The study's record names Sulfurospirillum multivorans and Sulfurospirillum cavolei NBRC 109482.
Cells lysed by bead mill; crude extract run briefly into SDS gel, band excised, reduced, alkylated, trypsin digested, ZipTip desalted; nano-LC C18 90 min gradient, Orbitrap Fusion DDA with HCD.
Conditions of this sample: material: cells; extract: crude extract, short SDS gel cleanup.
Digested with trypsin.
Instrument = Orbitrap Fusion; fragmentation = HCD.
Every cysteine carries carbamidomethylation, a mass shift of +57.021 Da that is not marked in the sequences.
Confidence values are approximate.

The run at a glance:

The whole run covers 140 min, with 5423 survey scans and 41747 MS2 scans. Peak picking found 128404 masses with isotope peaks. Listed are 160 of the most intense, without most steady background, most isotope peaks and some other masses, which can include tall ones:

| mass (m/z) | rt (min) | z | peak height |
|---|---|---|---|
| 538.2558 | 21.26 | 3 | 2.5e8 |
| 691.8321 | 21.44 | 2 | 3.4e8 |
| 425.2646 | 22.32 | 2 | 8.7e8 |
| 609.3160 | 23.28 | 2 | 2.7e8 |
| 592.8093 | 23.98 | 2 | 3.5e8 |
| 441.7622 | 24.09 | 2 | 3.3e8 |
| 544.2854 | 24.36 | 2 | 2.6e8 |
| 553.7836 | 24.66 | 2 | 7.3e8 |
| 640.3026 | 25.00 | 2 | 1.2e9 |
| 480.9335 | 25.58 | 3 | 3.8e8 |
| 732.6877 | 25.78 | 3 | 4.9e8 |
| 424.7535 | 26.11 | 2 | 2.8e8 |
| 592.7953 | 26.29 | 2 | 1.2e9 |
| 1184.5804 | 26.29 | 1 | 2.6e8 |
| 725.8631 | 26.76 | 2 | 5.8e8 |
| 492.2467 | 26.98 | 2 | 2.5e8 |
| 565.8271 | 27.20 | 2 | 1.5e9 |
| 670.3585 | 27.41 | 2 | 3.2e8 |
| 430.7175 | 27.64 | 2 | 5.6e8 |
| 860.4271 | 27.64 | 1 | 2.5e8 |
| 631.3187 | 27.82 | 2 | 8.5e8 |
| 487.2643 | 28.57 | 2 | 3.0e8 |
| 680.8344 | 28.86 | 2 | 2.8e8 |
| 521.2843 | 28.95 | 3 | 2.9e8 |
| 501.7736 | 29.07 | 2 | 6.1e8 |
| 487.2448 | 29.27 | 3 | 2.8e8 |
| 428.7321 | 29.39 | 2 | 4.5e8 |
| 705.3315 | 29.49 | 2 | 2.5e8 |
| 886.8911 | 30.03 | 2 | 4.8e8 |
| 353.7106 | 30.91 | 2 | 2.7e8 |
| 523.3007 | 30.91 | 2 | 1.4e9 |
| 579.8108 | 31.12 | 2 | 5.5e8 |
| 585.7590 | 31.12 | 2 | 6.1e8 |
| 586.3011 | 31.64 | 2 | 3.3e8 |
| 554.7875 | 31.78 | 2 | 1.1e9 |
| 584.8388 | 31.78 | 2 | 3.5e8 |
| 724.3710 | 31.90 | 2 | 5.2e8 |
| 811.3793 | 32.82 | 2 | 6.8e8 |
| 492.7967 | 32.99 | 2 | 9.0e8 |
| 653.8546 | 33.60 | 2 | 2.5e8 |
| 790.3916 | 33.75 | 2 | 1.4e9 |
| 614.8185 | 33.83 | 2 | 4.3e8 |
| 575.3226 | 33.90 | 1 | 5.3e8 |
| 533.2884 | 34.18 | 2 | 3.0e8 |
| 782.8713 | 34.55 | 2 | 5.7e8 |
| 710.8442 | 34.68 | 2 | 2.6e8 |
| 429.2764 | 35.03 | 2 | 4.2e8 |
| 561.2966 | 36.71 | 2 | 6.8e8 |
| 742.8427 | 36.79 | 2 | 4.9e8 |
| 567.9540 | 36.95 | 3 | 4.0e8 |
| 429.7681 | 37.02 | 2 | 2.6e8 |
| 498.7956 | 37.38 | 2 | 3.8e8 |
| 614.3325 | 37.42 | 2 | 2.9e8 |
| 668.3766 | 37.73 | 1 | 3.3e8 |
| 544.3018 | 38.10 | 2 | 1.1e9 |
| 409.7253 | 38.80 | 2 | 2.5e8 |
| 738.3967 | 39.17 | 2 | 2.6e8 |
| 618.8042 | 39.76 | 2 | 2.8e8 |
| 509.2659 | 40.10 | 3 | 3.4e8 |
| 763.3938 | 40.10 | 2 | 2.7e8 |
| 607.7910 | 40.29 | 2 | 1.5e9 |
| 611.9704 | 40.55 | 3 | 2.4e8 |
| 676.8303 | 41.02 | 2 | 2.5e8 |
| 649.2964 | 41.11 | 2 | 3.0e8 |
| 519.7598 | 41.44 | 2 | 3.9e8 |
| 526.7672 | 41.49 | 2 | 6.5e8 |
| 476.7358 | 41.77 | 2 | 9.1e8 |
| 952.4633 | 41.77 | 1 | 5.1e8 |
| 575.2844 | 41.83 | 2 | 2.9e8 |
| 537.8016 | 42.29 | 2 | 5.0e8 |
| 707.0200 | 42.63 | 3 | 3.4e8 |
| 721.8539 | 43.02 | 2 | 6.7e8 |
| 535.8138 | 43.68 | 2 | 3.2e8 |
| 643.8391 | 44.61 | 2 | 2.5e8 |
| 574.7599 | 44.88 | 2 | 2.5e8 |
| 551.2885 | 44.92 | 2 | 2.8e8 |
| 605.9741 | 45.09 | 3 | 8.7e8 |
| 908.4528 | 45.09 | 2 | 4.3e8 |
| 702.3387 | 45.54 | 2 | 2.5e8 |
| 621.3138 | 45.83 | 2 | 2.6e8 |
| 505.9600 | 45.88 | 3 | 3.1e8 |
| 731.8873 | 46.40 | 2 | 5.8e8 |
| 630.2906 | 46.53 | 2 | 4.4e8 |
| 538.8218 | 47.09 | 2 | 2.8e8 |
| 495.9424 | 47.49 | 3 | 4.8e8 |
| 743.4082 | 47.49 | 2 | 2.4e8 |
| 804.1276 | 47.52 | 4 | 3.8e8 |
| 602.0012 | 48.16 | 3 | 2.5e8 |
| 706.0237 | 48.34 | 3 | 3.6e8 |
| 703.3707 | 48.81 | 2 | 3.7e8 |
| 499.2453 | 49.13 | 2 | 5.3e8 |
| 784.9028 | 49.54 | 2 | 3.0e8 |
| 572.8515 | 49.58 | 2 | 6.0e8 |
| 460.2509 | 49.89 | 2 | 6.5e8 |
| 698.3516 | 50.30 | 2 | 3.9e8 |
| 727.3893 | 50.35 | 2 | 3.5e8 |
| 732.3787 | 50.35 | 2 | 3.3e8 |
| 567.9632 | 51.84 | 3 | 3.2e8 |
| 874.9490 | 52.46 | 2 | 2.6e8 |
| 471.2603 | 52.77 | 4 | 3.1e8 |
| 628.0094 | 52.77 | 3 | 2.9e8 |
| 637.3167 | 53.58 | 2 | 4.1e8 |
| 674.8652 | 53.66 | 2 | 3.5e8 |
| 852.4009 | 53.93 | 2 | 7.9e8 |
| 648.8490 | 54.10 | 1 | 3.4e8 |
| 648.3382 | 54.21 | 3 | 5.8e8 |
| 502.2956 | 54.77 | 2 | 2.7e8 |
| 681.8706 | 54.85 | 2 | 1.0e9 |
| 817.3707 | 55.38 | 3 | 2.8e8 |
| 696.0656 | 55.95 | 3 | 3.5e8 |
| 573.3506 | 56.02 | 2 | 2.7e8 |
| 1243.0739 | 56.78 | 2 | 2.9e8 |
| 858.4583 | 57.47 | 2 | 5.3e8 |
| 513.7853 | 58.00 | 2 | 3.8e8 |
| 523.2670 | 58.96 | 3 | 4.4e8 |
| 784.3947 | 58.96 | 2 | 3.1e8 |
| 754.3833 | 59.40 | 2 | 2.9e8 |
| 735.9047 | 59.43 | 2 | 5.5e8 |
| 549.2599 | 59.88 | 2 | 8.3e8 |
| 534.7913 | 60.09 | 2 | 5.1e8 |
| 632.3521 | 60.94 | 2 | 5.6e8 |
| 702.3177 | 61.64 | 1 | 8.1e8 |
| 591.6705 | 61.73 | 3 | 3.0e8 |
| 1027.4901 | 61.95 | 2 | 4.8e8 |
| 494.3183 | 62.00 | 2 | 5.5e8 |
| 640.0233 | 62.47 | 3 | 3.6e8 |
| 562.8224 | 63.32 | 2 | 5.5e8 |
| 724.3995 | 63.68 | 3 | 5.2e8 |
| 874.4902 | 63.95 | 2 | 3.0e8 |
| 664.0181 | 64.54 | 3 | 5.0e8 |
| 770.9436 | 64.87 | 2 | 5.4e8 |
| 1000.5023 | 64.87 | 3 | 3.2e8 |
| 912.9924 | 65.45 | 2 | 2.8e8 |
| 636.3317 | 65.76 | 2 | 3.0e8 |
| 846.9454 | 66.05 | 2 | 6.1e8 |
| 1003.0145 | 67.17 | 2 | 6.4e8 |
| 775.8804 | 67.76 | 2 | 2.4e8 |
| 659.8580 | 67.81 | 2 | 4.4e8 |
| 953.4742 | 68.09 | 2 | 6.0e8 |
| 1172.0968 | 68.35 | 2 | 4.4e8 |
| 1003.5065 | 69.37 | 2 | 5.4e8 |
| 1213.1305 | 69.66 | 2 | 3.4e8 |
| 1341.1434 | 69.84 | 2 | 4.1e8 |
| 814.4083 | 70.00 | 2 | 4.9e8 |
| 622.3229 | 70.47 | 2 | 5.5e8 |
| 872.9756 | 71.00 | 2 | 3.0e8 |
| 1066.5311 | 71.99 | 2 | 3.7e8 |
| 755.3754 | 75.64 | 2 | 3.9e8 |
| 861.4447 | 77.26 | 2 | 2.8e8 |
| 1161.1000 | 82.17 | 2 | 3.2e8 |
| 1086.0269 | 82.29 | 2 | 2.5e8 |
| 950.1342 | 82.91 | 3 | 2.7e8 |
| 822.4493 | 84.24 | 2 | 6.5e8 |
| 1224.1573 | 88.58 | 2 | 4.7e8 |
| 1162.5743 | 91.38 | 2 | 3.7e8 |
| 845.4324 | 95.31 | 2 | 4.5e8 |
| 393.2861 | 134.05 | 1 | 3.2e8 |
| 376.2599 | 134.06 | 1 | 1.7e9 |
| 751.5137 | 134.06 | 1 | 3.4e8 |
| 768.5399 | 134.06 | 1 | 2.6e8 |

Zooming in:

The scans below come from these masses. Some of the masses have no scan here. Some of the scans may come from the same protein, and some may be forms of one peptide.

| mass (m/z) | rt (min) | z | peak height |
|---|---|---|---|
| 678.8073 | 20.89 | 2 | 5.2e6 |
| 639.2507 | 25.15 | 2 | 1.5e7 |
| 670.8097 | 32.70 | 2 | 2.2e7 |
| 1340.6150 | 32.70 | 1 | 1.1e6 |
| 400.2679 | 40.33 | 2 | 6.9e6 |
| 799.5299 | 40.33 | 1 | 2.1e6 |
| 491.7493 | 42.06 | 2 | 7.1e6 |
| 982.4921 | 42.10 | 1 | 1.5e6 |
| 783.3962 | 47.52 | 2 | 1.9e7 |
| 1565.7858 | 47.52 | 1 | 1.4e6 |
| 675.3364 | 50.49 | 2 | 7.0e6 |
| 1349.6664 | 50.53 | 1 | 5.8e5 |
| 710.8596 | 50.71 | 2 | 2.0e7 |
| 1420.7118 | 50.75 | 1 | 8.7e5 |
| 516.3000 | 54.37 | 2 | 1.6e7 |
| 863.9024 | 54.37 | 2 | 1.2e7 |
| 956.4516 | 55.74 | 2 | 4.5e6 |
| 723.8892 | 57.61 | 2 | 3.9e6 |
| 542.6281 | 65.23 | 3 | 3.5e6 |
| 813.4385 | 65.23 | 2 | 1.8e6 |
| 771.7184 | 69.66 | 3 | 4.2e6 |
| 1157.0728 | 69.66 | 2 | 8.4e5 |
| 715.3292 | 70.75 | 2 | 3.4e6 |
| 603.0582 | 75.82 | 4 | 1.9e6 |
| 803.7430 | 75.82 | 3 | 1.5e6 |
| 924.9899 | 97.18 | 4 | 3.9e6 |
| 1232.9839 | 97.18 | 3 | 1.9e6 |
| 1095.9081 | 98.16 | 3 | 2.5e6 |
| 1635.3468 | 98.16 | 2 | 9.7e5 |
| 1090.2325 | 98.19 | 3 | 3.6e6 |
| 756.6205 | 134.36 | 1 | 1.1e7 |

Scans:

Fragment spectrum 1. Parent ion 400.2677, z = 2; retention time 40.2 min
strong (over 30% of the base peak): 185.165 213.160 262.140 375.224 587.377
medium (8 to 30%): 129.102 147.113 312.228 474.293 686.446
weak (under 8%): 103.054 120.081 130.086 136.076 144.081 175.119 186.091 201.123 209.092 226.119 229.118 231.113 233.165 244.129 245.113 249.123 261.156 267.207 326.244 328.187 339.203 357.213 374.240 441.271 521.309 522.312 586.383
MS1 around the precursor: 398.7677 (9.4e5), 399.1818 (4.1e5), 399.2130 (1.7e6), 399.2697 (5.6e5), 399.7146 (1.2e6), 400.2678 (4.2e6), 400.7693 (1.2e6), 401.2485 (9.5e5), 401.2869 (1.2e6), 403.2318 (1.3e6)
Rank 1: IVLVIDK
Estimated confidence: almost certain, 99%
Close rivals: none in contention
From: Probable cytosol aminopeptidase (pepA, A0AA86AL99)
Labelled peaks: 129.102 (y(1)-H2O), 130.086 (y(1)-NH3), 147.113 (y(1)), 185.165 (a(2)), 201.123 (internal ID-CO), 213.160 (b(2)), 229.118 (internal ID), 244.129 (y(2)-H2O), 245.113 (y(2)-NH3), 262.140 (y(2)), 312.228 (internal VLV), 326.244 (b(3)), 328.187 (internal VID), 357.213 (y(3)-H2O), 375.224 (y(3)), 441.271 (internal LVID), 474.293 (y(4)), 587.377 (y(5)), 686.446 (y(6))

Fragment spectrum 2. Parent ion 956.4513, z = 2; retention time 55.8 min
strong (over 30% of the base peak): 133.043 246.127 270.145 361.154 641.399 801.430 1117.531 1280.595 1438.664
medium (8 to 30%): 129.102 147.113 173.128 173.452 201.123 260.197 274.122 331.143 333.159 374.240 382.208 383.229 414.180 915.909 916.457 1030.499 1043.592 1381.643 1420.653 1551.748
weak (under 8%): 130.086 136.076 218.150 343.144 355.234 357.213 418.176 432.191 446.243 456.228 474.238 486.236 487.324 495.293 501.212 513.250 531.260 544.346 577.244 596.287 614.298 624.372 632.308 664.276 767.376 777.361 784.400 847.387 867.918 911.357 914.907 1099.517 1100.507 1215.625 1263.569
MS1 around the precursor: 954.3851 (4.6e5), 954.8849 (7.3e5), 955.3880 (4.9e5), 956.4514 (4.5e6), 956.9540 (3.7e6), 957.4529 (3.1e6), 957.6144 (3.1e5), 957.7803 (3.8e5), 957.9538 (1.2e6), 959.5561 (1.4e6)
Rank 1: SLCIGTYSNDCPGLNIK
Estimated confidence: almost certain, 99%
Close rivals: none in contention
From: Probable cytosol aminopeptidase (pepA, A0AA86AL99)
Labelled peaks: 129.102 (y(1)-H2O), 130.086 (y(1)-NH3), 133.043 (immonium C(cam)), 136.076 (immonium Y), 147.113 (y(1)), 173.128 (a(2)), 201.123 (b(2)), 246.127 (internal LC-CO), 260.197 (y(2)), 274.122 (internal LC), 331.143 (internal CIG), 333.159 (a(3)), 343.144 (b(3)-H2O), 357.213 (y(3)-NH3), 361.154 (b(3)), 374.240 (y(3)), 382.208 (internal PGLN), 432.191 (internal CIGT), 446.243 (a(4)), 456.228 (b(4)-H2O), 474.238 (b(4)), 487.324 (y(4)), 495.293 (internal PGLNI), 513.250 (b(5)-H2O), 531.260 (b(5)), 544.346 (y(5)), 614.298 (b(6)-H2O), 624.372 (y(6)-NH3), 632.308 (b(6)), 641.399 (y(6)), 767.376 (y(14)-H2O^2), 777.361 (b(7)-H2O), 784.400 (y(7)-NH3), 801.430 (y(7)), 847.387 (y(15)-H2O^2), 916.457 (y(8)), 1030.499 (y(9)), 1099.517 (y(10)-H2O), 1100.507 (y(10)-NH3), 1117.531 (y(10)), 1263.569 (y(11)-NH3), 1280.595 (y(11)), 1381.643 (y(12)), 1420.653 (y(13)-H2O), 1438.664 (y(13)), 1551.748 (y(14))

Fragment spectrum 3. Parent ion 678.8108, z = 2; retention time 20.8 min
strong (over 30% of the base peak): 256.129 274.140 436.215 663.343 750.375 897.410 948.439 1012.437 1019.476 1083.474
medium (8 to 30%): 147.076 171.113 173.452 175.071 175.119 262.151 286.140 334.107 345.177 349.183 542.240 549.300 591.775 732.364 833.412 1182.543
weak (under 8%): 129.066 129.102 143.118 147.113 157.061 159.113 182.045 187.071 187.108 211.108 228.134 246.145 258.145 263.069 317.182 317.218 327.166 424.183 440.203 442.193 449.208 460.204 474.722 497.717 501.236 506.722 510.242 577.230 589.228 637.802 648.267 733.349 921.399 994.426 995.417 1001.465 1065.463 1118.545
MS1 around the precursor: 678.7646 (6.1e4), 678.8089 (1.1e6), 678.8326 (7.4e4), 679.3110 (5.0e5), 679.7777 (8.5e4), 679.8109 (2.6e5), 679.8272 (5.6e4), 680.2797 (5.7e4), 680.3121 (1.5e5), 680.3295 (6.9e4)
Rank 1: SSVADM[Oxidation]SNISSSR
Estimated confidence: highly likely, 90%
Close rivals: none in contention
From: Probable cytosol aminopeptidase (pepA, A0AA86AL99)
Labelled peaks: 143.118 (internal VA-CO), 147.076 (a(2)), 157.061 (b(2)-H2O), 159.113 (internal SV-CO), 171.113 (internal VA), 175.071 (b(2)), 175.119 (y(1)), 187.071 (internal AD), 187.108 (internal SV), 228.134 (internal NI), 246.145 (a(3)), 256.129 (b(3)-H2O), 258.145 (internal SVA), 262.151 (y(2)), 263.069 (internal DM[Oxidation]), 274.140 (b(3)), 286.140 (internal VAD), 317.182 (a(4)), 327.166 (b(4)-H2O), 334.107 (internal ADM[Oxidation]), 345.177 (b(4)), 349.183 (y(3)), 436.215 (y(4)), 440.203 (y(8)-H2O^2), 442.193 (b(5)-H2O), 449.208 (y(8)^2), 460.204 (b(5)), 474.722 (y(9)-CH4SO^2), 497.717 (y(9)-H2O^2), 506.722 (y(9)^2), 510.242 (y(10)-CH4SO^2), 542.240 (y(10)^2), 549.300 (y(5)), 589.228 (b(6)-H2O), 591.775 (y(11)^2), 663.343 (y(6)), 732.364 (y(7)-H2O), 733.349 (y(7)-NH3), 750.375 (y(7)), 833.412 (y(8)-CH4SO), 897.410 (y(8)), 921.399 (b(9)), 948.439 (y(9)-CH4SO), 994.426 (y(9)-H2O), 995.417 (y(9)-NH3), 1012.437 (y(9)), 1019.476 (y(10)-CH4SO), 1065.463 (y(10)-H2O), 1083.474 (y(10)), 1118.545 (y(11)-CH4SO), 1182.543 (y(11))

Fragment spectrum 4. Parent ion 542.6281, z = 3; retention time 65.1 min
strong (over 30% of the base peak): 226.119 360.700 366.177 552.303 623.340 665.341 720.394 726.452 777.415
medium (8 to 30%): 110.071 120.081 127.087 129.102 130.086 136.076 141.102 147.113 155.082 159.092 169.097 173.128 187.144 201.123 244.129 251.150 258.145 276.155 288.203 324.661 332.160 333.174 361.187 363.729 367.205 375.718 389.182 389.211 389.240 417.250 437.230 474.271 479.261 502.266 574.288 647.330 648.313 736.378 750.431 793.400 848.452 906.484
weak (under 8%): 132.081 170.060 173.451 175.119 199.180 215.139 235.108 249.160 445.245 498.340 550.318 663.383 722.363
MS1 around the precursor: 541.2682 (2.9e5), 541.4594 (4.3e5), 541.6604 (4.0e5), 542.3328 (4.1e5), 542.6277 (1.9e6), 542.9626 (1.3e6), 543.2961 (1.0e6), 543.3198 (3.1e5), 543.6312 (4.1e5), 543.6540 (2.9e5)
Rank 1: WLHLDIAGPAYIEK
Estimated confidence: almost certain, 99%
Close rivals: none in contention
From: Probable cytosol aminopeptidase (pepA, A0AA86AL99)
Labelled peaks: 110.071 (immonium H), 127.087 (internal GP-CO), 129.102 (y(1)-H2O), 130.086 (y(1)-NH3), 136.076 (immonium Y), 141.102 (internal PA-CO), 147.113 (y(1)), 155.082 (internal GP), 159.092 (immonium W), 169.097 (internal PA), 226.119 (internal AGP), 235.108 (internal AY), 251.150 (internal LH), 258.145 (y(2)-H2O), 276.155 (y(2)), 332.160 (internal PAY), 333.174 (b(5)^2), 360.700 (y(6)^2), 366.177 (internal HLD), 389.182 (internal GPAY), 389.211 (y(7)^2), 389.240 (y(3)), 437.230 (b(3)), 445.245 (internal PAYI), 479.261 (internal LHLD), 502.266 (b(9)^2), 550.318 (b(4)), 552.303 (y(4)), 574.288 (internal PAYIE), 623.340 (y(5)), 647.330 (b(5)-H2O), 665.341 (b(5)), 720.394 (y(6)), 777.415 (y(7)), 848.452 (y(8)), 906.484 (b(8))

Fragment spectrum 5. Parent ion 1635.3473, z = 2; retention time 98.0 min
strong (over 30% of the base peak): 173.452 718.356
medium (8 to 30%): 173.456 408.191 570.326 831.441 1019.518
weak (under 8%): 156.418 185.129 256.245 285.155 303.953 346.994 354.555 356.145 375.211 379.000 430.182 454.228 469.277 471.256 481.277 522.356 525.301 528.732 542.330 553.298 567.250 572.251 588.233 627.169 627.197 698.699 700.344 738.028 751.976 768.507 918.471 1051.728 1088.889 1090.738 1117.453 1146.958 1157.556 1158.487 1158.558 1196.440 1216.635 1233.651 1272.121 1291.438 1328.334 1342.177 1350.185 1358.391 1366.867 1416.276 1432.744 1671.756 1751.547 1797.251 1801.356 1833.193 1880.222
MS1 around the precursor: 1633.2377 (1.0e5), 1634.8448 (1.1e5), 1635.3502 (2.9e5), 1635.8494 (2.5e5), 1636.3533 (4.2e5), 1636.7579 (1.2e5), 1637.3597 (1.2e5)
Rank 1: AIVNATPEEMTPIALADVAQTLTSIPNVTCK selected as M+1
Estimated confidence: highly likely, 90%
Close rivals: none in contention
From: Probable cytosol aminopeptidase (pepA, A0AA86AL99)
Labelled peaks: 185.129 (b(2)), 285.155 (internal VNA), 356.145 (internal PEE), 408.191 (y(3)), 469.277 (b(5)), 542.330 (a(6)), 553.298 (b(6)-NH3), 570.326 (b(6)), 572.251 (internal PNVTC), 588.233 (internal PEEMT), 700.344 (y(6)-H2O), 718.356 (y(6)), 831.441 (y(7)), 918.471 (y(8)), 1019.518 (y(9)), 1157.556 (b(11)), 1158.558 (b(11)+i), 1216.635 (y(11)-NH3), 1233.651 (y(11)), 1350.185 (y(25)^2), 1432.744 (y(13))

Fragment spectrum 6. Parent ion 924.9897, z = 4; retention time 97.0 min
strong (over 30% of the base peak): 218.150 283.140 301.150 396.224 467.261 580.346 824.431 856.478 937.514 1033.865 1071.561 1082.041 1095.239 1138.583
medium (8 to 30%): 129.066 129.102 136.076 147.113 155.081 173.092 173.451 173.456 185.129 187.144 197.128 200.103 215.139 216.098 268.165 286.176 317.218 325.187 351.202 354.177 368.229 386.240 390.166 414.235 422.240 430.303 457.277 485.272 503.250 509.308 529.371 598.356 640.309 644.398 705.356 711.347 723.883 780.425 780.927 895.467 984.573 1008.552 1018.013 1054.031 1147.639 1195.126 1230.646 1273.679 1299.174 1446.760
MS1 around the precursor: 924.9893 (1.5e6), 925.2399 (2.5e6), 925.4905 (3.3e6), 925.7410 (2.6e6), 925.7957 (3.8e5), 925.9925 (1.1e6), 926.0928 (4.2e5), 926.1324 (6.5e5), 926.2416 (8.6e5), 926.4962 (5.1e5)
Rank 1: GAATLALPYEIHAIIGATENMIGGNAYKPDDVLVAK
Estimated confidence: almost certain, 99%
Close rivals: none in contention
From: Probable cytosol aminopeptidase (pepA, A0AA86AL99)
Labelled peaks: 129.066 (b(2)), 129.102 (y(1)-H2O), 136.076 (immonium Y), 147.113 (y(1)), 155.081 (internal AT-H2O), 173.092 (internal AT), 185.129 (internal LA), 187.144 (internal TL-CO), 197.128 (internal TL-H2O), 200.103 (b(3)), 215.139 (internal TL), 218.150 (y(2)), 268.165 (internal ATL-H2O), 283.140 (b(4)-H2O), 286.176 (internal ATL), 301.150 (b(4)), 317.218 (y(3)), 386.240 (a(5)), 390.166 (internal PYE), 396.224 (b(5)-H2O), 414.235 (b(5)), 430.303 (y(4)), 457.277 (a(6)), 467.261 (b(6)-H2O), 485.272 (b(6)), 503.250 (internal LPYE), 529.371 (y(5)), 580.346 (b(7)-H2O), 598.356 (b(7)), 640.309 (internal PYEIH), 644.398 (y(6)), 711.347 (internal PYEIHA), 723.883 (y(14)^2), 780.425 (y(15)^2), 780.927 (y(15)^2+i), 856.478 (y(8)), 984.573 (y(9)), 1018.013 (y(19)^2), 1033.865 (y(29)^3), 1071.561 (y(30)^3), 1082.041 (y(21)^2), 1095.239 (y(31)^3), 1138.583 (y(22)^2), 1147.639 (y(10)), 1195.126 (y(23)^2), 1230.646 (y(24)^2), 1299.174 (y(25)^2), 1446.760 (y(14))

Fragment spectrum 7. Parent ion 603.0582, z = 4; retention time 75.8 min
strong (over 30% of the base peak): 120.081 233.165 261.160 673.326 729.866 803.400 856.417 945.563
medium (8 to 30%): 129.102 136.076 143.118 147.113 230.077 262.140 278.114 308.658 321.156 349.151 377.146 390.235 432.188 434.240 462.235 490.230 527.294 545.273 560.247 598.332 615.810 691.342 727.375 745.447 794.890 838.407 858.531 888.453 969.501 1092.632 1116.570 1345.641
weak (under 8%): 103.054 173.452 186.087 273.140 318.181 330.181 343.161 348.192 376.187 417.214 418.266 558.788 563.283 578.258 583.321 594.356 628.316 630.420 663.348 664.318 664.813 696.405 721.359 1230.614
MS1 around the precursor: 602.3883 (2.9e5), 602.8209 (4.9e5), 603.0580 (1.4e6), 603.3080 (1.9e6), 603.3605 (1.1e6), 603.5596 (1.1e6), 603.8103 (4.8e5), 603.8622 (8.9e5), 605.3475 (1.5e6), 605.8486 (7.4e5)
Rank 1: YGGAITAGLFLDNFIEEAHKDK
Estimated confidence: almost certain, 99%
Close rivals: none in contention
From: Probable cytosol aminopeptidase (pepA, A0AA86AL99)
Labelled peaks: 120.081 (immonium F), 129.102 (y(1)-H2O), 136.076 (immonium Y), 147.113 (y(1)), 186.087 (internal GGA), 230.077 (internal DN), 233.165 (internal LF-CO), 261.160 (internal LF), 262.140 (y(2)), 278.114 (b(3)), 318.181 (internal GLF), 321.156 (a(4)), 343.161 (internal LDN), 349.151 (b(4)), 376.187 (internal FLD), 377.146 (internal DNF), 390.235 (y(3)), 434.240 (a(5)), 462.235 (b(5)), 490.230 (internal FLDN), 527.294 (y(4)), 545.273 (b(6)-H2O), 558.788 (y(9)^2), 563.283 (b(6)), 598.332 (y(5)), 615.810 (y(10)^2), 663.348 (a(8)), 664.318 (y(11)-H2O^2), 664.813 (y(11)-NH3^2), 673.326 (y(11)^2), 691.342 (b(8)), 721.359 (y(12)-NH3^2), 727.375 (y(6)), 729.866 (y(12)^2), 794.890 (y(13)-NH3^2), 803.400 (y(13)^2), 838.407 (y(7)-H2O), 856.417 (y(7)), 888.453 (y(15)^2), 969.501 (y(8)), 1116.570 (y(9)), 1230.614 (y(10)), 1345.641 (y(11))

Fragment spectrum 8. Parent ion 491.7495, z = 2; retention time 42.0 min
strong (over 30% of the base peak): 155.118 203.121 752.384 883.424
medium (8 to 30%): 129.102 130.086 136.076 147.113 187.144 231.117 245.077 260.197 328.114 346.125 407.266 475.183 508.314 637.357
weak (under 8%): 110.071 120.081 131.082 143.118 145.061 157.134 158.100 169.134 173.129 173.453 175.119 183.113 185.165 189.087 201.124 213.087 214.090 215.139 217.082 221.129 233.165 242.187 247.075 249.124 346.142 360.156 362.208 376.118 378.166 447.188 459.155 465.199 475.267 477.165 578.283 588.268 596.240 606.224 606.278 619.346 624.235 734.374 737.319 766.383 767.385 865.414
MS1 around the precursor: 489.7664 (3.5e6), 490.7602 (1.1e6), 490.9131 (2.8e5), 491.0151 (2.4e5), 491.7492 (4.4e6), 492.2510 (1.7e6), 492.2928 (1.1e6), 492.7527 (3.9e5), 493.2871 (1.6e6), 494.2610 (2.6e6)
Rank 1: VMDETFLK
Estimated confidence: almost certain, 99%
Close rivals: none in contention
From: Probable cytosol aminopeptidase (pepA, A0AA86AL99)
Labelled peaks: 120.081 (immonium F), 129.102 (y(1)-H2O), 130.086 (y(1)-NH3), 147.113 (y(1)), 203.121 (a(2)), 217.082 (internal DE-CO), 221.129 (internal TF-CO), 231.117 (b(2)), 242.187 (y(2)-H2O), 245.077 (internal DE), 247.075 (internal MD), 249.124 (internal TF), 260.197 (y(2)), 328.114 (internal DET-H2O), 346.125 (internal DET), 346.142 (b(3)), 360.156 (internal ETF-H2O), 362.208 (internal TFL), 376.118 (internal MDE), 378.166 (internal ETF), 407.266 (y(3)), 447.188 (a(4)), 475.183 (b(4)), 477.165 (internal MDET), 508.314 (y(4)), 619.346 (y(5)-H2O), 637.357 (y(5)), 734.374 (y(6)-H2O), 752.384 (y(6)), 865.414 (y(7)-H2O), 883.424 (y(7))

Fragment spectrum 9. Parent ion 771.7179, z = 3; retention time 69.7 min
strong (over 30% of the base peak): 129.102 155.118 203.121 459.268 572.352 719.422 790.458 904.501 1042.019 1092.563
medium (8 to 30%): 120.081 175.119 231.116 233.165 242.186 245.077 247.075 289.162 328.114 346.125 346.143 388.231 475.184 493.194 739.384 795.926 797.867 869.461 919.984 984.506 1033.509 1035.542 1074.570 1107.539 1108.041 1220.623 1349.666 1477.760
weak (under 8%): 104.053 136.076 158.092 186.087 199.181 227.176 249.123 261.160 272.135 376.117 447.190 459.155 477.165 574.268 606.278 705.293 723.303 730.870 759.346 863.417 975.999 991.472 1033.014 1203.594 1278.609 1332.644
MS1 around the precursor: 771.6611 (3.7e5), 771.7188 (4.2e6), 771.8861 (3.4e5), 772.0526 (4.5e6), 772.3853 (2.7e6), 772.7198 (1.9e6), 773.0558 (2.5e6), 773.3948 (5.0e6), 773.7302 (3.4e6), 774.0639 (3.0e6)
Compared with scan 8, this peptide measures about 1330.65 Da heavier. The peaks in common include that scan's b(2), b(3) and b(4). Shifted by that mass: scan 8's y(1) to 1477.760 (y(13) here).
Rank 1: VMDETFLKEQGMNAFLAVNR
Estimated confidence: almost certain, 99%
Close rivals: none in contention
From: Probable cytosol aminopeptidase (pepA, A0AA86AL99)
Labelled peaks: 104.053 (immonium M), 120.081 (immonium F), 158.092 (y(1)-NH3), 175.119 (y(1)), 186.087 (internal QG), 203.121 (a(2)), 231.116 (b(2)), 233.165 (internal FL-CO), 242.186 (internal LK), 245.077 (internal DE), 247.075 (internal MD), 249.123 (internal TF), 261.160 (internal FL), 272.135 (y(2)-NH3), 289.162 (y(2)), 328.114 (internal DET-H2O), 346.125 (internal DET), 346.143 (b(3)), 376.117 (internal MDE), 388.231 (y(3)), 447.190 (a(4)), 459.268 (y(4)), 475.184 (b(4)), 477.165 (internal MDET), 493.194 (internal DETF), 572.352 (y(5)), 705.293 (b(6)-H2O), 719.422 (y(6)), 723.303 (b(6)), 730.870 (y(13)-NH3^2), 739.384 (y(13)^2), 790.458 (y(7)), 795.926 (y(14)^2), 797.867 (b(14)^2), 869.461 (y(15)^2), 904.501 (y(8)), 919.984 (y(16)^2), 975.999 (y(17)-NH3^2), 984.506 (y(17)^2), 1033.014 (y(18)-H2O^2), 1033.509 (y(18)-NH3^2), 1035.542 (y(9)), 1042.019 (y(18)^2), 1092.563 (y(10)), 1107.539 (y(19)^2), 1108.041 (y(19)^2+i), 1220.623 (y(11)), 1278.609 (b(11)), 1332.644 (y(12)-NH3), 1349.666 (y(12)), 1477.760 (y(13))

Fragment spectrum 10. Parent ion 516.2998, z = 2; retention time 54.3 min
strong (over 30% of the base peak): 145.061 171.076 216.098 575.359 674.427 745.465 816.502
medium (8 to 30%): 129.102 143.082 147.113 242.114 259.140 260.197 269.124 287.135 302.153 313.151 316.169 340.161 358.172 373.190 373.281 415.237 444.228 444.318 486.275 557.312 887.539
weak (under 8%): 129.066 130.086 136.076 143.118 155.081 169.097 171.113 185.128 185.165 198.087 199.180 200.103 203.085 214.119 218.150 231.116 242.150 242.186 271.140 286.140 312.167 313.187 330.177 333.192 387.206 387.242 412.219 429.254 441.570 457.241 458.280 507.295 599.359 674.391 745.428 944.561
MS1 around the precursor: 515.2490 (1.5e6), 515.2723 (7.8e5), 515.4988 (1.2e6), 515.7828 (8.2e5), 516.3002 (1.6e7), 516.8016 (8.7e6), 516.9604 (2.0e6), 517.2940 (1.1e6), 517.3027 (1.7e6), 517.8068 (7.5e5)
Rank 1: SGAAAVMAILK
Estimated confidence: almost certain, 99%
Close rivals: none in contention
From: Probable cytosol aminopeptidase (pepA, A0AA86AL99)
Labelled peaks: 129.066 (internal GA), 129.102 (y(1)-H2O), 130.086 (y(1)-NH3), 143.082 (internal AA), 143.118 (internal AV-CO), 145.061 (b(2)), 147.113 (y(1)), 171.113 (internal AV), 185.128 (internal AI), 198.087 (b(3)-H2O), 200.103 (internal GAA), 203.085 (internal MA), 214.119 (internal AAA), 216.098 (b(3)), 231.116 (internal VM), 242.150 (internal AAV), 242.186 (y(2)-H2O), 259.140 (a(4)), 260.197 (y(2)), 269.124 (b(4)-H2O), 271.140 (internal GAAA), 287.135 (b(4)), 302.153 (internal AVM), 313.187 (internal AAAV), 316.169 (internal MAI), 330.177 (a(5)), 340.161 (b(5)-H2O), 358.172 (b(5)), 373.190 (internal AAVM), 373.281 (y(3)), 415.237 (internal VMAI), 429.254 (internal MAIL), 444.318 (y(4)), 457.241 (b(6)), 507.295 (prec-H2O^2), 575.359 (y(5)), 674.427 (y(6)), 745.465 (y(7)), 816.502 (y(8)), 887.539 (y(9)), 944.561 (y(10))

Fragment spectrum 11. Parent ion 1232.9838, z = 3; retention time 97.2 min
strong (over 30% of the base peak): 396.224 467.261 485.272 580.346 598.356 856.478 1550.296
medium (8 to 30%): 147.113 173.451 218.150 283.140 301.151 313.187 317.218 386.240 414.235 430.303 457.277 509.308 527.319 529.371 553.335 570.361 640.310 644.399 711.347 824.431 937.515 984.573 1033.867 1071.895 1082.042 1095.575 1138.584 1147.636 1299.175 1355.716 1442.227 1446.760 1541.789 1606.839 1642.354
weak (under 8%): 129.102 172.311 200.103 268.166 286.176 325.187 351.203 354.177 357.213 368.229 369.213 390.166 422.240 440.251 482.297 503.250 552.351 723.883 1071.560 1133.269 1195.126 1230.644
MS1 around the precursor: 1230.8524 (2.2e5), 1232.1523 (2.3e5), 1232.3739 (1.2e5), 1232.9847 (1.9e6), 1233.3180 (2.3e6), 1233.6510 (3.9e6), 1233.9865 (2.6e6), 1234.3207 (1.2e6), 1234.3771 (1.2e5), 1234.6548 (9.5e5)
The same neutral mass as scan 6, in a different charge state and at about the same time. Recurring here: that scan's y(10), y(14), y(14)^2, y(21)^2, y(22)^2, y(23)^2, y(24)^2 and y(25)^2.
Rank 1: GAATLALPYEIHAIIGATENMIGGNAYKPDDVLVAK
Estimated confidence: almost certain, 99%
Close rivals: none in contention
From: Probable cytosol aminopeptidase (pepA, A0AA86AL99)
Labelled peaks: 129.102 (y(1)-H2O), 147.113 (y(1)), 200.103 (b(3)), 218.150 (y(2)), 268.166 (internal ATL-H2O), 283.140 (b(4)-H2O), 286.176 (internal ATL), 301.151 (b(4)), 317.218 (y(3)), 357.213 (internal AATL), 386.240 (a(5)), 390.166 (internal PYE), 396.224 (b(5)-H2O), 414.235 (b(5)), 430.303 (y(4)), 457.277 (a(6)), 467.261 (b(6)-H2O), 485.272 (b(6)), 503.250 (internal LPYE), 529.371 (y(5)), 570.361 (a(7)), 580.346 (b(7)-H2O), 598.356 (b(7)), 640.310 (internal PYEIH), 644.399 (y(6)), 711.347 (internal PYEIHA), 723.883 (y(14)^2), 856.478 (y(8)), 984.573 (y(9)), 1082.042 (y(21)^2), 1138.584 (y(22)^2), 1147.636 (y(10)), 1195.126 (y(23)^2), 1230.644 (y(24)^2), 1299.175 (y(25)^2), 1355.716 (y(26)^2), 1446.760 (y(14)), 1541.789 (y(29)-NH3^2), 1550.296 (y(29)^2), 1606.839 (y(30)^2), 1642.354 (y(31)^2)

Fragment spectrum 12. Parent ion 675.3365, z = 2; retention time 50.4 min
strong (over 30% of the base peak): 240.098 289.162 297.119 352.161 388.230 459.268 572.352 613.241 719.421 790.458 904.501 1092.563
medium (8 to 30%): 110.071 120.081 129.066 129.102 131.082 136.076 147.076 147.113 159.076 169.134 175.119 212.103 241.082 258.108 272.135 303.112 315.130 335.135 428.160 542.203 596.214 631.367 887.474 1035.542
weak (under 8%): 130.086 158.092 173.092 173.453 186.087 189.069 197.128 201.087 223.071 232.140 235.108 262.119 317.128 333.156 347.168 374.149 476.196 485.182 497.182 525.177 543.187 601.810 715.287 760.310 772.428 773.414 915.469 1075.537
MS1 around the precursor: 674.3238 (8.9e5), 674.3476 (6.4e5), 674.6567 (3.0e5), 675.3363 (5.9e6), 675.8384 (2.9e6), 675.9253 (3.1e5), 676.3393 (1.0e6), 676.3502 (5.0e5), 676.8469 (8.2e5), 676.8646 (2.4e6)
Against scan 9, this peptide measures about 963.47 Da lighter. The peaks in common include that scan's y(3), y(4), y(5), y(6), y(7), y(8), y(9) and y(10). Shifted by that mass: that scan's b(11) to 315.130 (b(3) here).
Rank 1: EQGMNAFLAVNR
Estimated confidence: almost certain, 99%
Close rivals: none in contention
From: Probable cytosol aminopeptidase (pepA, A0AA86AL99)
Labelled peaks: 120.081 (immonium F), 158.092 (y(1)-NH3), 175.119 (y(1)), 186.087 (internal QG), 189.069 (internal GM), 240.098 (b(2)-H2O), 241.082 (b(2)-NH3), 258.108 (b(2)), 272.135 (y(2)-NH3), 289.162 (y(2)), 297.119 (b(3)-H2O), 303.112 (internal GMN), 315.130 (b(3)), 317.128 (internal QGM), 333.156 (internal NAF), 374.149 (internal GMNA), 388.230 (y(3)), 428.160 (b(4)-H2O), 459.268 (y(4)), 542.203 (b(5)-H2O), 543.187 (b(5)-NH3), 572.352 (y(5)), 613.241 (b(6)-H2O), 719.421 (y(6)), 760.310 (b(7)-H2O), 790.458 (y(7)), 887.474 (y(8)-NH3), 904.501 (y(8)), 1035.542 (y(9)), 1075.537 (y(10)-NH3), 1092.563 (y(10))

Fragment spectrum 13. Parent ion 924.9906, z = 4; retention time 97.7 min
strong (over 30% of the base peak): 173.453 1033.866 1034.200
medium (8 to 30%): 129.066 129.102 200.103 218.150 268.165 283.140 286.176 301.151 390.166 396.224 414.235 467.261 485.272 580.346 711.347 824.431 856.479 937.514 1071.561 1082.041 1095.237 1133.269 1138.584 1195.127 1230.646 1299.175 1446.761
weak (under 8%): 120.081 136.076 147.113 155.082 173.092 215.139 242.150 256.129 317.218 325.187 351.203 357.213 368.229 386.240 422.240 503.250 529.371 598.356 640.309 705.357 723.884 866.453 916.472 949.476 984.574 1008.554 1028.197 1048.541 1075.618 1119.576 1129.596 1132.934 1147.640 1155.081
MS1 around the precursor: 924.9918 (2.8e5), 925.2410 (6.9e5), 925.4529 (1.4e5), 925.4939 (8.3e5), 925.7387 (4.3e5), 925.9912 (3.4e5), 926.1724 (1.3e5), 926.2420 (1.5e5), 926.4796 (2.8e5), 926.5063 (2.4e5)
The same precursor as scan 6. The peaks in common include scan 6's y(21)^2, y(22)^2, y(23)^2, y(24)^2, y(25)^2, y(29)^3, y(30)^3 and y(31)^3.
Rank 1: GAATLALPYEIHAIIGATENMIGGNAYKPDDVLVAK
Estimated confidence: almost certain, 99%
Close rivals: none in contention
From: Probable cytosol aminopeptidase (pepA, A0AA86AL99)
Labelled peaks: 129.066 (b(2)), 129.102 (y(1)-H2O), 136.076 (immonium Y), 147.113 (y(1)), 155.082 (internal AT-H2O), 173.092 (internal AT), 200.103 (b(3)), 215.139 (internal TL), 218.150 (y(2)), 242.150 (internal IGA), 268.165 (internal ATL-H2O), 283.140 (b(4)-H2O), 286.176 (internal ATL), 301.151 (b(4)), 317.218 (y(3)), 357.213 (internal AATL), 386.240 (a(5)), 390.166 (internal PYE), 396.224 (b(5)-H2O), 414.235 (b(5)), 467.261 (b(6)-H2O), 485.272 (b(6)), 503.250 (internal LPYE), 529.371 (y(5)), 580.346 (b(7)-H2O), 598.356 (b(7)), 640.309 (internal PYEIH), 711.347 (internal PYEIHA), 723.884 (y(14)^2), 856.479 (y(8)), 866.453 (y(25)^3), 984.574 (y(9)), 1033.866 (y(29)^3), 1034.200 (y(29)^3+i), 1071.561 (y(30)^3), 1082.041 (y(21)^2), 1095.237 (y(31)^3), 1132.934 (y(32)^3), 1133.269 (y(32)^3+i), 1138.584 (y(22)^2), 1147.640 (y(10)), 1195.127 (y(23)^2), 1230.646 (y(24)^2), 1299.175 (y(25)^2), 1446.761 (y(14))

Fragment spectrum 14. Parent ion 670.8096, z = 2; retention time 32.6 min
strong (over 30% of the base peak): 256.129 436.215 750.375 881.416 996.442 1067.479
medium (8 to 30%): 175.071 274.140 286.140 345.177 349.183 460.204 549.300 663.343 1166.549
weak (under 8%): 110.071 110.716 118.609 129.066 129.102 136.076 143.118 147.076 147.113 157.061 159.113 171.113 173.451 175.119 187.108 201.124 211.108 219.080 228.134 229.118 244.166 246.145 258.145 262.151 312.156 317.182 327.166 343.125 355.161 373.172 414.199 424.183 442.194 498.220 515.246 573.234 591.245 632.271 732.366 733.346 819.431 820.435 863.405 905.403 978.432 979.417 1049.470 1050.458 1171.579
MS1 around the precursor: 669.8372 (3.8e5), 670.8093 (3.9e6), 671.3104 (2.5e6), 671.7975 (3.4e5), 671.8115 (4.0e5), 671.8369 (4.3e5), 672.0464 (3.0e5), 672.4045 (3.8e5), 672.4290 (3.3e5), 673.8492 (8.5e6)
Against scan 3, the neutral mass is about 16.00 Da lighter. Shared peaks include that scan's b(5), y(1), y(2), y(3), y(4), y(5), y(6) and y(7). Shifted by that mass: that scan's b(9) to 905.403, y(8) to 881.416, y(9) to 996.442, y(10) to 1067.479, y(11) to 1166.549.
Rank 1: SSVADMSNISSSR
Estimated confidence: almost certain, 99%
Close rivals: none in contention
From: Probable cytosol aminopeptidase (pepA, A0AA86AL99)
Labelled peaks: 143.118 (internal VA-CO), 147.076 (a(2)), 157.061 (b(2)-H2O), 159.113 (internal SV-CO), 171.113 (internal VA), 175.071 (b(2)), 175.119 (y(1)), 187.108 (internal SV), 201.124 (internal IS), 219.080 (internal MS), 228.134 (internal NI), 246.145 (a(3)), 256.129 (b(3)-H2O), 258.145 (internal SVA), 262.151 (y(2)), 274.140 (b(3)), 286.140 (internal VAD), 317.182 (a(4)), 327.166 (b(4)-H2O), 345.177 (b(4)), 349.183 (y(3)), 373.172 (internal SVAD), 436.215 (y(4)), 442.194 (b(5)-H2O), 460.204 (b(5)), 549.300 (y(5)), 573.234 (b(6)-H2O), 591.245 (b(6)), 663.343 (y(6)), 732.366 (y(7)-H2O), 733.346 (y(7)-NH3), 750.375 (y(7)), 863.405 (y(8)-H2O), 881.416 (y(8)), 905.403 (b(9)), 978.432 (y(9)-H2O), 979.417 (y(9)-NH3), 996.442 (y(9)), 1049.470 (y(10)-H2O), 1050.458 (y(10)-NH3), 1067.479 (y(10)), 1166.549 (y(11))

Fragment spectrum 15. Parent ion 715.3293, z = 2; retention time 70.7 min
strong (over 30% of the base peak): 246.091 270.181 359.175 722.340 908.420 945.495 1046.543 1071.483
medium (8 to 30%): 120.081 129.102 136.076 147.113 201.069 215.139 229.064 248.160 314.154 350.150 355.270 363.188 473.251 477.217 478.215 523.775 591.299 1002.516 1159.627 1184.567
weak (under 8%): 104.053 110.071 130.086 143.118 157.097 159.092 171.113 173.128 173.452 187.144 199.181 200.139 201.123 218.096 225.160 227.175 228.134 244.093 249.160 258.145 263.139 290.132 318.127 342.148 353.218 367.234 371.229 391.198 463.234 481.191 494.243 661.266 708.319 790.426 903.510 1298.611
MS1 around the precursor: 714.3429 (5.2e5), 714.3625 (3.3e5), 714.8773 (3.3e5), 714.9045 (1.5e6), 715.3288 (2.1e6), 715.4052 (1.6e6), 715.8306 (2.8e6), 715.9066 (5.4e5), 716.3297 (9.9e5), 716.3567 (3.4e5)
Rank 1: MNLYWMIDDTK
Estimated confidence: almost certain, 99%
Close rivals: none in contention
From: Probable cytosol aminopeptidase (pepA, A0AA86AL99)
Labelled peaks: 104.053 (immonium M), 129.102 (y(1)-H2O), 130.086 (y(1)-NH3), 136.076 (immonium Y), 147.113 (y(1)), 159.092 (immonium W), 200.139 (internal NL-CO), 218.096 (a(2)), 228.134 (internal NL), 229.064 (b(2)-NH3), 246.091 (b(2)), 248.160 (y(2)), 290.132 (internal WM-CO), 318.127 (internal WM), 342.148 (b(3)-NH3), 350.150 (internal YW), 359.175 (b(3)), 363.188 (y(3)), 391.198 (internal NLY), 463.234 (internal LYW), 478.215 (y(4)), 481.191 (internal YWM), 591.299 (y(5)), 708.319 (b(5)), 722.340 (y(6)), 908.420 (y(7)), 1071.483 (y(8)), 1184.567 (y(9)), 1298.611 (y(10))

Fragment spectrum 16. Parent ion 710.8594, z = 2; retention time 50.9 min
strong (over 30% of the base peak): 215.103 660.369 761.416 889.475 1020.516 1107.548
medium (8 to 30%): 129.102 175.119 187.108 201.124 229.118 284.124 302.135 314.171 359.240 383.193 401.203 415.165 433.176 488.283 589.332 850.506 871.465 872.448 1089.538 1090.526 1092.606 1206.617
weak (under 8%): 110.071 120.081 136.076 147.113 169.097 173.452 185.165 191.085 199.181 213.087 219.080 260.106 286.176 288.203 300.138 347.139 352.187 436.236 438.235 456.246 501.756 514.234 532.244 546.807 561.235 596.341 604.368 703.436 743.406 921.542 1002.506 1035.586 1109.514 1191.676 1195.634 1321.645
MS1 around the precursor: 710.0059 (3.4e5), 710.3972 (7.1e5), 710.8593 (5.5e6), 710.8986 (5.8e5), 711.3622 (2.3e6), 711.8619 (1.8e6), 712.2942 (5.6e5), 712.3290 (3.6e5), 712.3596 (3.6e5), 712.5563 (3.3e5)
Rank 1: VDVSMQTATEALR
Estimated confidence: almost certain, 99%
Close rivals: none in contention
From: Probable cytosol aminopeptidase (pepA, A0AA86AL99)
Labelled peaks: 175.119 (y(1)), 187.108 (a(2)), 191.085 (internal SM-CO), 215.103 (b(2)), 219.080 (internal SM), 260.106 (internal MQ), 284.124 (internal DVS-H2O), 286.176 (a(3)), 288.203 (y(2)), 302.135 (internal DVS), 314.171 (b(3)), 347.139 (internal SMQ), 359.240 (y(3)), 383.193 (b(4)-H2O), 401.203 (b(4)), 433.176 (internal DVSM), 436.236 (y(8)-H2O^2), 488.283 (y(4)), 501.756 (y(9)-H2O^2), 514.234 (b(5)-H2O), 532.244 (b(5)), 589.332 (y(5)), 660.369 (y(6)), 743.406 (y(7)-H2O), 761.416 (y(7)), 871.465 (y(8)-H2O), 872.448 (y(8)-NH3), 889.475 (y(8)), 1002.506 (y(9)-H2O), 1020.516 (y(9)), 1089.538 (y(10)-H2O), 1090.526 (y(10)-NH3), 1107.548 (y(10)), 1206.617 (y(11)), 1321.645 (y(12))

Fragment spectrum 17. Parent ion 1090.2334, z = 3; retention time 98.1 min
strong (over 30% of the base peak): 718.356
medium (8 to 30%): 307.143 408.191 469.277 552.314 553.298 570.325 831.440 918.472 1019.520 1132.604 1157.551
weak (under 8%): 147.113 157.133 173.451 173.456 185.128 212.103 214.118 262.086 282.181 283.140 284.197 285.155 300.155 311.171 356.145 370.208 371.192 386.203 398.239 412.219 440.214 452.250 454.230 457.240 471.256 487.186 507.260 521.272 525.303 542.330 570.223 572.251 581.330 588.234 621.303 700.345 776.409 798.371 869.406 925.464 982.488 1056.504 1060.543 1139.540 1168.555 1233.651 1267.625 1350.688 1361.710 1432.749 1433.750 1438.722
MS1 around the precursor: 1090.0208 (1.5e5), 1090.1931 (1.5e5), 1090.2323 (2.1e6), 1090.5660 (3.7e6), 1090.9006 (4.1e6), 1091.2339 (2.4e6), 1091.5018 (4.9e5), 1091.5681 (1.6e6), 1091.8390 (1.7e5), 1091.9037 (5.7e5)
Rank 1: AIVNATPEEMTPIALADVAQTLTSIPNVTCK
Estimated confidence: almost certain, 99%
Close rivals: none in contention
From: Probable cytosol aminopeptidase (pepA, A0AA86AL99)
Labelled peaks: 147.113 (y(1)), 157.133 (a(2)), 185.128 (b(2)), 212.103 (internal PN), 214.118 (internal VN), 262.086 (internal TC), 282.181 (internal PIA), 284.197 (b(3)), 285.155 (internal VNA), 300.155 (internal LAD), 307.143 (y(2)), 311.171 (internal PNV), 356.145 (internal PEE), 371.192 (internal ALAD), 386.203 (internal VNAT), 398.239 (b(4)), 408.191 (y(3)), 412.219 (internal SIPN), 452.250 (b(5)-NH3), 469.277 (b(5)), 487.186 (internal PEEM), 507.260 (y(4)), 542.330 (a(6)), 552.314 (b(6)-H2O), 553.298 (b(6)-NH3), 570.325 (b(6)), 572.251 (internal PNVTC), 581.330 (internal PIALAD), 588.234 (internal PEEMT), 621.303 (y(5)), 700.345 (y(6)-H2O), 718.356 (y(6)), 831.440 (y(7)), 918.472 (y(8)), 925.464 (b(9)), 1019.520 (y(9)), 1056.504 (b(10)), 1132.604 (y(10)), 1139.540 (b(11)-H2O), 1157.551 (b(11)), 1233.651 (y(11)), 1361.710 (y(12)), 1432.749 (y(13)), 1433.750 (y(13)+i), 1438.722 (b(14))

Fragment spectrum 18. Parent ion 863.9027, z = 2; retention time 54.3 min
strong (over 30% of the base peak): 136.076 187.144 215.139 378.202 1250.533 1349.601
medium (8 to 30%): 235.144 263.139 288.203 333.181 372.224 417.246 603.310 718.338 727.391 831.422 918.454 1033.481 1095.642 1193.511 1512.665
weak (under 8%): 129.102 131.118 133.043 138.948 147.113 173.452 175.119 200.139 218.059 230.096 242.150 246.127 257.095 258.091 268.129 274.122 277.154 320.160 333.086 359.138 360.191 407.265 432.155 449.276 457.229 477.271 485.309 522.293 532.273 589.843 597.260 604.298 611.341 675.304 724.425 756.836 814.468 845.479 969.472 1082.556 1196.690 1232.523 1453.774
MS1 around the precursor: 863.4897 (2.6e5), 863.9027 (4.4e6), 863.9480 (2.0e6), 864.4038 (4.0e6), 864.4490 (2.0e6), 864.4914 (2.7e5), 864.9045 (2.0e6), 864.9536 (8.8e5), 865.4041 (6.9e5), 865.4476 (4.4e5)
Rank 1: TLYVGCDSLDADEIR
Estimated confidence: almost certain, 99%
Close rivals: none in contention
From: Probable cytosol aminopeptidase (pepA, A0AA86AL99)
Labelled peaks: 133.043 (immonium C(cam)), 136.076 (immonium Y), 175.119 (y(1)), 187.144 (a(2)), 215.139 (b(2)), 218.059 (internal GC), 235.144 (internal YV-CO), 263.139 (internal YV), 277.154 (internal LY), 288.203 (y(2)), 320.160 (internal YVG), 333.086 (internal GCD), 360.191 (b(3)-H2O), 378.202 (b(3)), 417.246 (y(3)), 432.155 (internal VGCD), 449.276 (a(4)), 477.271 (b(4)), 532.273 (y(4)), 597.260 (y(10)^2), 603.310 (y(5)), 675.304 (y(12)^2), 718.338 (y(6)), 756.836 (y(13)^2), 831.422 (y(7)), 918.454 (y(8)), 1033.481 (y(9)), 1193.511 (y(10)), 1232.523 (y(11)-H2O), 1250.533 (y(11)), 1349.601 (y(12)), 1512.665 (y(13))
Likely interfering peptide: LCPCTPALTVEIPQK (2+, m/z 863.95): 147.113 (y(1)), 274.122 (b(2)), 372.224 (y(3)), 485.309 (y(4)), 814.468 (y(7)), 1095.642 (y(10)), 1196.690 (y(11)), 1453.774 (y(13))

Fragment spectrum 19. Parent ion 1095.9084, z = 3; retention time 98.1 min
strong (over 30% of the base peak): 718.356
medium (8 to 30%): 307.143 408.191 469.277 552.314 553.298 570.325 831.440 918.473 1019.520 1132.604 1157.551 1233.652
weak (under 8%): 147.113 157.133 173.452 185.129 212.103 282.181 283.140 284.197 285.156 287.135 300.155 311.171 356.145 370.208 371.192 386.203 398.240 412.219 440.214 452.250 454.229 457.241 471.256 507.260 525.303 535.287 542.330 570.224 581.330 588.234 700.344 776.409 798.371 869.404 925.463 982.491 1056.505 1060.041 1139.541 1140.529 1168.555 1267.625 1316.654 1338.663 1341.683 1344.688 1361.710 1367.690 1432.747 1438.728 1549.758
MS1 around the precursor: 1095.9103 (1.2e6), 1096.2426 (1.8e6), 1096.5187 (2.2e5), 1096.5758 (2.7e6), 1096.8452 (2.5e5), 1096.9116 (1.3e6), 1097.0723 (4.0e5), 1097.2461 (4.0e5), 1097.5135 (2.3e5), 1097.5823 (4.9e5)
Rank 1: AIVNATPEEMTP[Oxidation]IALADVAQTLTSIPNVTCK selected as M+1
Estimated confidence: highly likely, 90%
Close rivals: none in contention
From: Probable cytosol aminopeptidase (pepA, A0AA86AL99)
Labelled peaks: 147.113 (y(1)), 157.133 (a(2)), 185.129 (b(2)), 212.103 (internal PN), 284.197 (b(3)), 285.156 (internal VNA), 287.135 (internal NAT), 300.155 (internal LAD), 307.143 (y(2)), 311.171 (internal PNV), 356.145 (internal PEE), 371.192 (internal ALAD), 386.203 (internal VNAT), 398.240 (b(4)), 408.191 (y(3)), 412.219 (internal SIPN), 452.250 (b(5)-NH3), 469.277 (b(5)), 507.260 (y(4)), 542.330 (a(6)), 552.314 (b(6)-H2O), 553.298 (b(6)-NH3), 570.325 (b(6)), 588.234 (internal PEEMT), 700.344 (y(6)-H2O), 718.356 (y(6)), 831.440 (y(7)), 918.473 (y(8)), 925.463 (b(9)), 1019.520 (y(9)), 1056.505 (b(10)), 1132.604 (y(10)), 1139.541 (b(11)-H2O), 1140.529 (b(11)-NH3), 1157.551 (b(11)), 1233.652 (y(11)), 1344.688 (y(12)-NH3), 1361.710 (y(12)), 1432.747 (y(13))

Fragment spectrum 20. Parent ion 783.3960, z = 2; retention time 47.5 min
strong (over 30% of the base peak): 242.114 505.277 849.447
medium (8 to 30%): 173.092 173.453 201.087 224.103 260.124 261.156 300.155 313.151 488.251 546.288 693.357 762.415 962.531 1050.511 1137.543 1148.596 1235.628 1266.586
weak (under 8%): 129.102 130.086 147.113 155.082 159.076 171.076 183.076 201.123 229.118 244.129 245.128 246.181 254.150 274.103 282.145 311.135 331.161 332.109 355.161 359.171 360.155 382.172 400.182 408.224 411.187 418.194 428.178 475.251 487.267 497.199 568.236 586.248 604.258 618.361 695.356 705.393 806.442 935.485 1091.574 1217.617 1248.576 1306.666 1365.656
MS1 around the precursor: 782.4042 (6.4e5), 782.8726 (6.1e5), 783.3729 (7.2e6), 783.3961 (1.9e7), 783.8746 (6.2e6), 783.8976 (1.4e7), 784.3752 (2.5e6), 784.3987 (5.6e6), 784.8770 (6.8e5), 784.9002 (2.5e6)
Rank 1: ASTASGELSGSLPFNK
Estimated confidence: almost certain, 99%
Close rivals: none in contention
From: Probable cytosol aminopeptidase (pepA, A0AA86AL99)
Labelled peaks: 129.102 (y(1)-H2O), 130.086 (y(1)-NH3), 147.113 (y(1)), 155.082 (internal TA-H2O), 159.076 (b(2)), 173.092 (internal TA), 201.123 (internal LS), 242.114 (b(3)-H2O), 244.129 (y(2)-NH3), 245.128 (internal PF), 260.124 (b(3)), 261.156 (y(2)), 274.103 (internal SGE), 313.151 (b(4)-H2O), 331.161 (b(4)), 359.171 (internal PFN), 400.182 (b(5)-H2O), 408.224 (y(3)), 418.194 (b(5)), 487.267 (y(4)-H2O), 488.251 (y(4)-NH3), 505.277 (y(4)), 546.288 (y(10)^2), 586.248 (b(7)-H2O), 604.258 (b(7)), 618.361 (y(5)), 695.356 (y(14)-H2O^2), 705.393 (y(6)), 762.415 (y(7)), 849.447 (y(8)), 962.531 (y(9)), 1091.574 (y(10)), 1148.596 (y(11)), 1217.617 (y(12)-H2O), 1235.628 (y(12)), 1306.666 (y(13))
Likely interfering peptide: EAVESDEIFANDVK (2+, m/z 783.37): 201.087 (b(2)), 246.181 (y(2)), 300.155 (b(3)), 475.251 (y(4)), 693.357 (y(6)), 806.442 (y(7)), 935.485 (y(8)), 1050.511 (y(9)), 1137.543 (y(10)), 1266.586 (y(11)), 1365.656 (y(12))

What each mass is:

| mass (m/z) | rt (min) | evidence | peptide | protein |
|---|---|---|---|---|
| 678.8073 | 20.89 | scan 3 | SSVADM[Oxidation]SNISSSR | pepA |
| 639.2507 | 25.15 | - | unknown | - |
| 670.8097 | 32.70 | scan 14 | SSVADMSNISSSR | pepA |
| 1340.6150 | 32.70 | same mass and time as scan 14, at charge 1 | SSVADMSNISSSR | pepA |
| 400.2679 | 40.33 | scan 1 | IVLVIDK | pepA |
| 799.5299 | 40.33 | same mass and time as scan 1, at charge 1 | IVLVIDK | pepA |
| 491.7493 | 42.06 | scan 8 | VMDETFLK | pepA |
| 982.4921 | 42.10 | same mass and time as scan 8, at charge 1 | VMDETFLK | pepA |
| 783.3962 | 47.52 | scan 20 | ASTASGELSGSLPFNK | pepA |
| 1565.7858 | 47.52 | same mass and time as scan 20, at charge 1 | ASTASGELSGSLPFNK | pepA |
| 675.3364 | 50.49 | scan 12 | EQGMNAFLAVNR | pepA |
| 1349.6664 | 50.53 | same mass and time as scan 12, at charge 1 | EQGMNAFLAVNR | pepA |
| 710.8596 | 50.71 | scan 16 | VDVSMQTATEALR | pepA |
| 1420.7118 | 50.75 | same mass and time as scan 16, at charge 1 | VDVSMQTATEALR | pepA |
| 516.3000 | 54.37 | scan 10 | SGAAAVMAILK | pepA |
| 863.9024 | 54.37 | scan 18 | TLYVGCDSLDADEIR | pepA |
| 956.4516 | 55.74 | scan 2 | SLCIGTYSNDCPGLNIK | pepA |
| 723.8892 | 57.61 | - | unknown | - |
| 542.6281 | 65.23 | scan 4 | WLHLDIAGPAYIEK | pepA |
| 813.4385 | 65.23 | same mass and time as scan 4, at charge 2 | WLHLDIAGPAYIEK | pepA |
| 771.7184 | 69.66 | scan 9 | VMDETFLKEQGMNAFLAVNR | pepA |
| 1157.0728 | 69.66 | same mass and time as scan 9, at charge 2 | VMDETFLKEQGMNAFLAVNR | pepA |
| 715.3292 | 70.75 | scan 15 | MNLYWMIDDTK | pepA |
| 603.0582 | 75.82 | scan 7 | YGGAITAGLFLDNFIEEAHKDK | pepA |
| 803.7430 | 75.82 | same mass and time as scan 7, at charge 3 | YGGAITAGLFLDNFIEEAHKDK | pepA |
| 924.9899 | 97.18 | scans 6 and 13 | GAATLALPYEIHAIIGATENMIGGNAYKPDDVLVAK | pepA |
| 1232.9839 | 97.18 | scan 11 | GAATLALPYEIHAIIGATENMIGGNAYKPDDVLVAK | pepA |
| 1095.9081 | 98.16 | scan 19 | AIVNATPEEMTP[Oxidation]IALADVAQTLTSIPNVTCK selected as M+1 | pepA |
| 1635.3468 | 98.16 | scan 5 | AIVNATPEEMTPIALADVAQTLTSIPNVTCK selected as M+1 | pepA |
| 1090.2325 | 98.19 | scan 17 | AIVNATPEEMTPIALADVAQTLTSIPNVTCK | pepA |
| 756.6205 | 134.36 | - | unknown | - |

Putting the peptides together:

- Scans 1, 2, 3, 4, 5, 6, 7, 8, 9, 10, 11, 12, 13, 14, 15, 16, 17, 18, 19 and 20: 15 peptides of Probable cytosol aminopeptidase (pepA, A0AA86AL99). These scans cover residues 19-25, 58-72, 89-105, 143-155, 169-219, 271-317, 385-400, 408-456 and 472-482 of its 486 residues.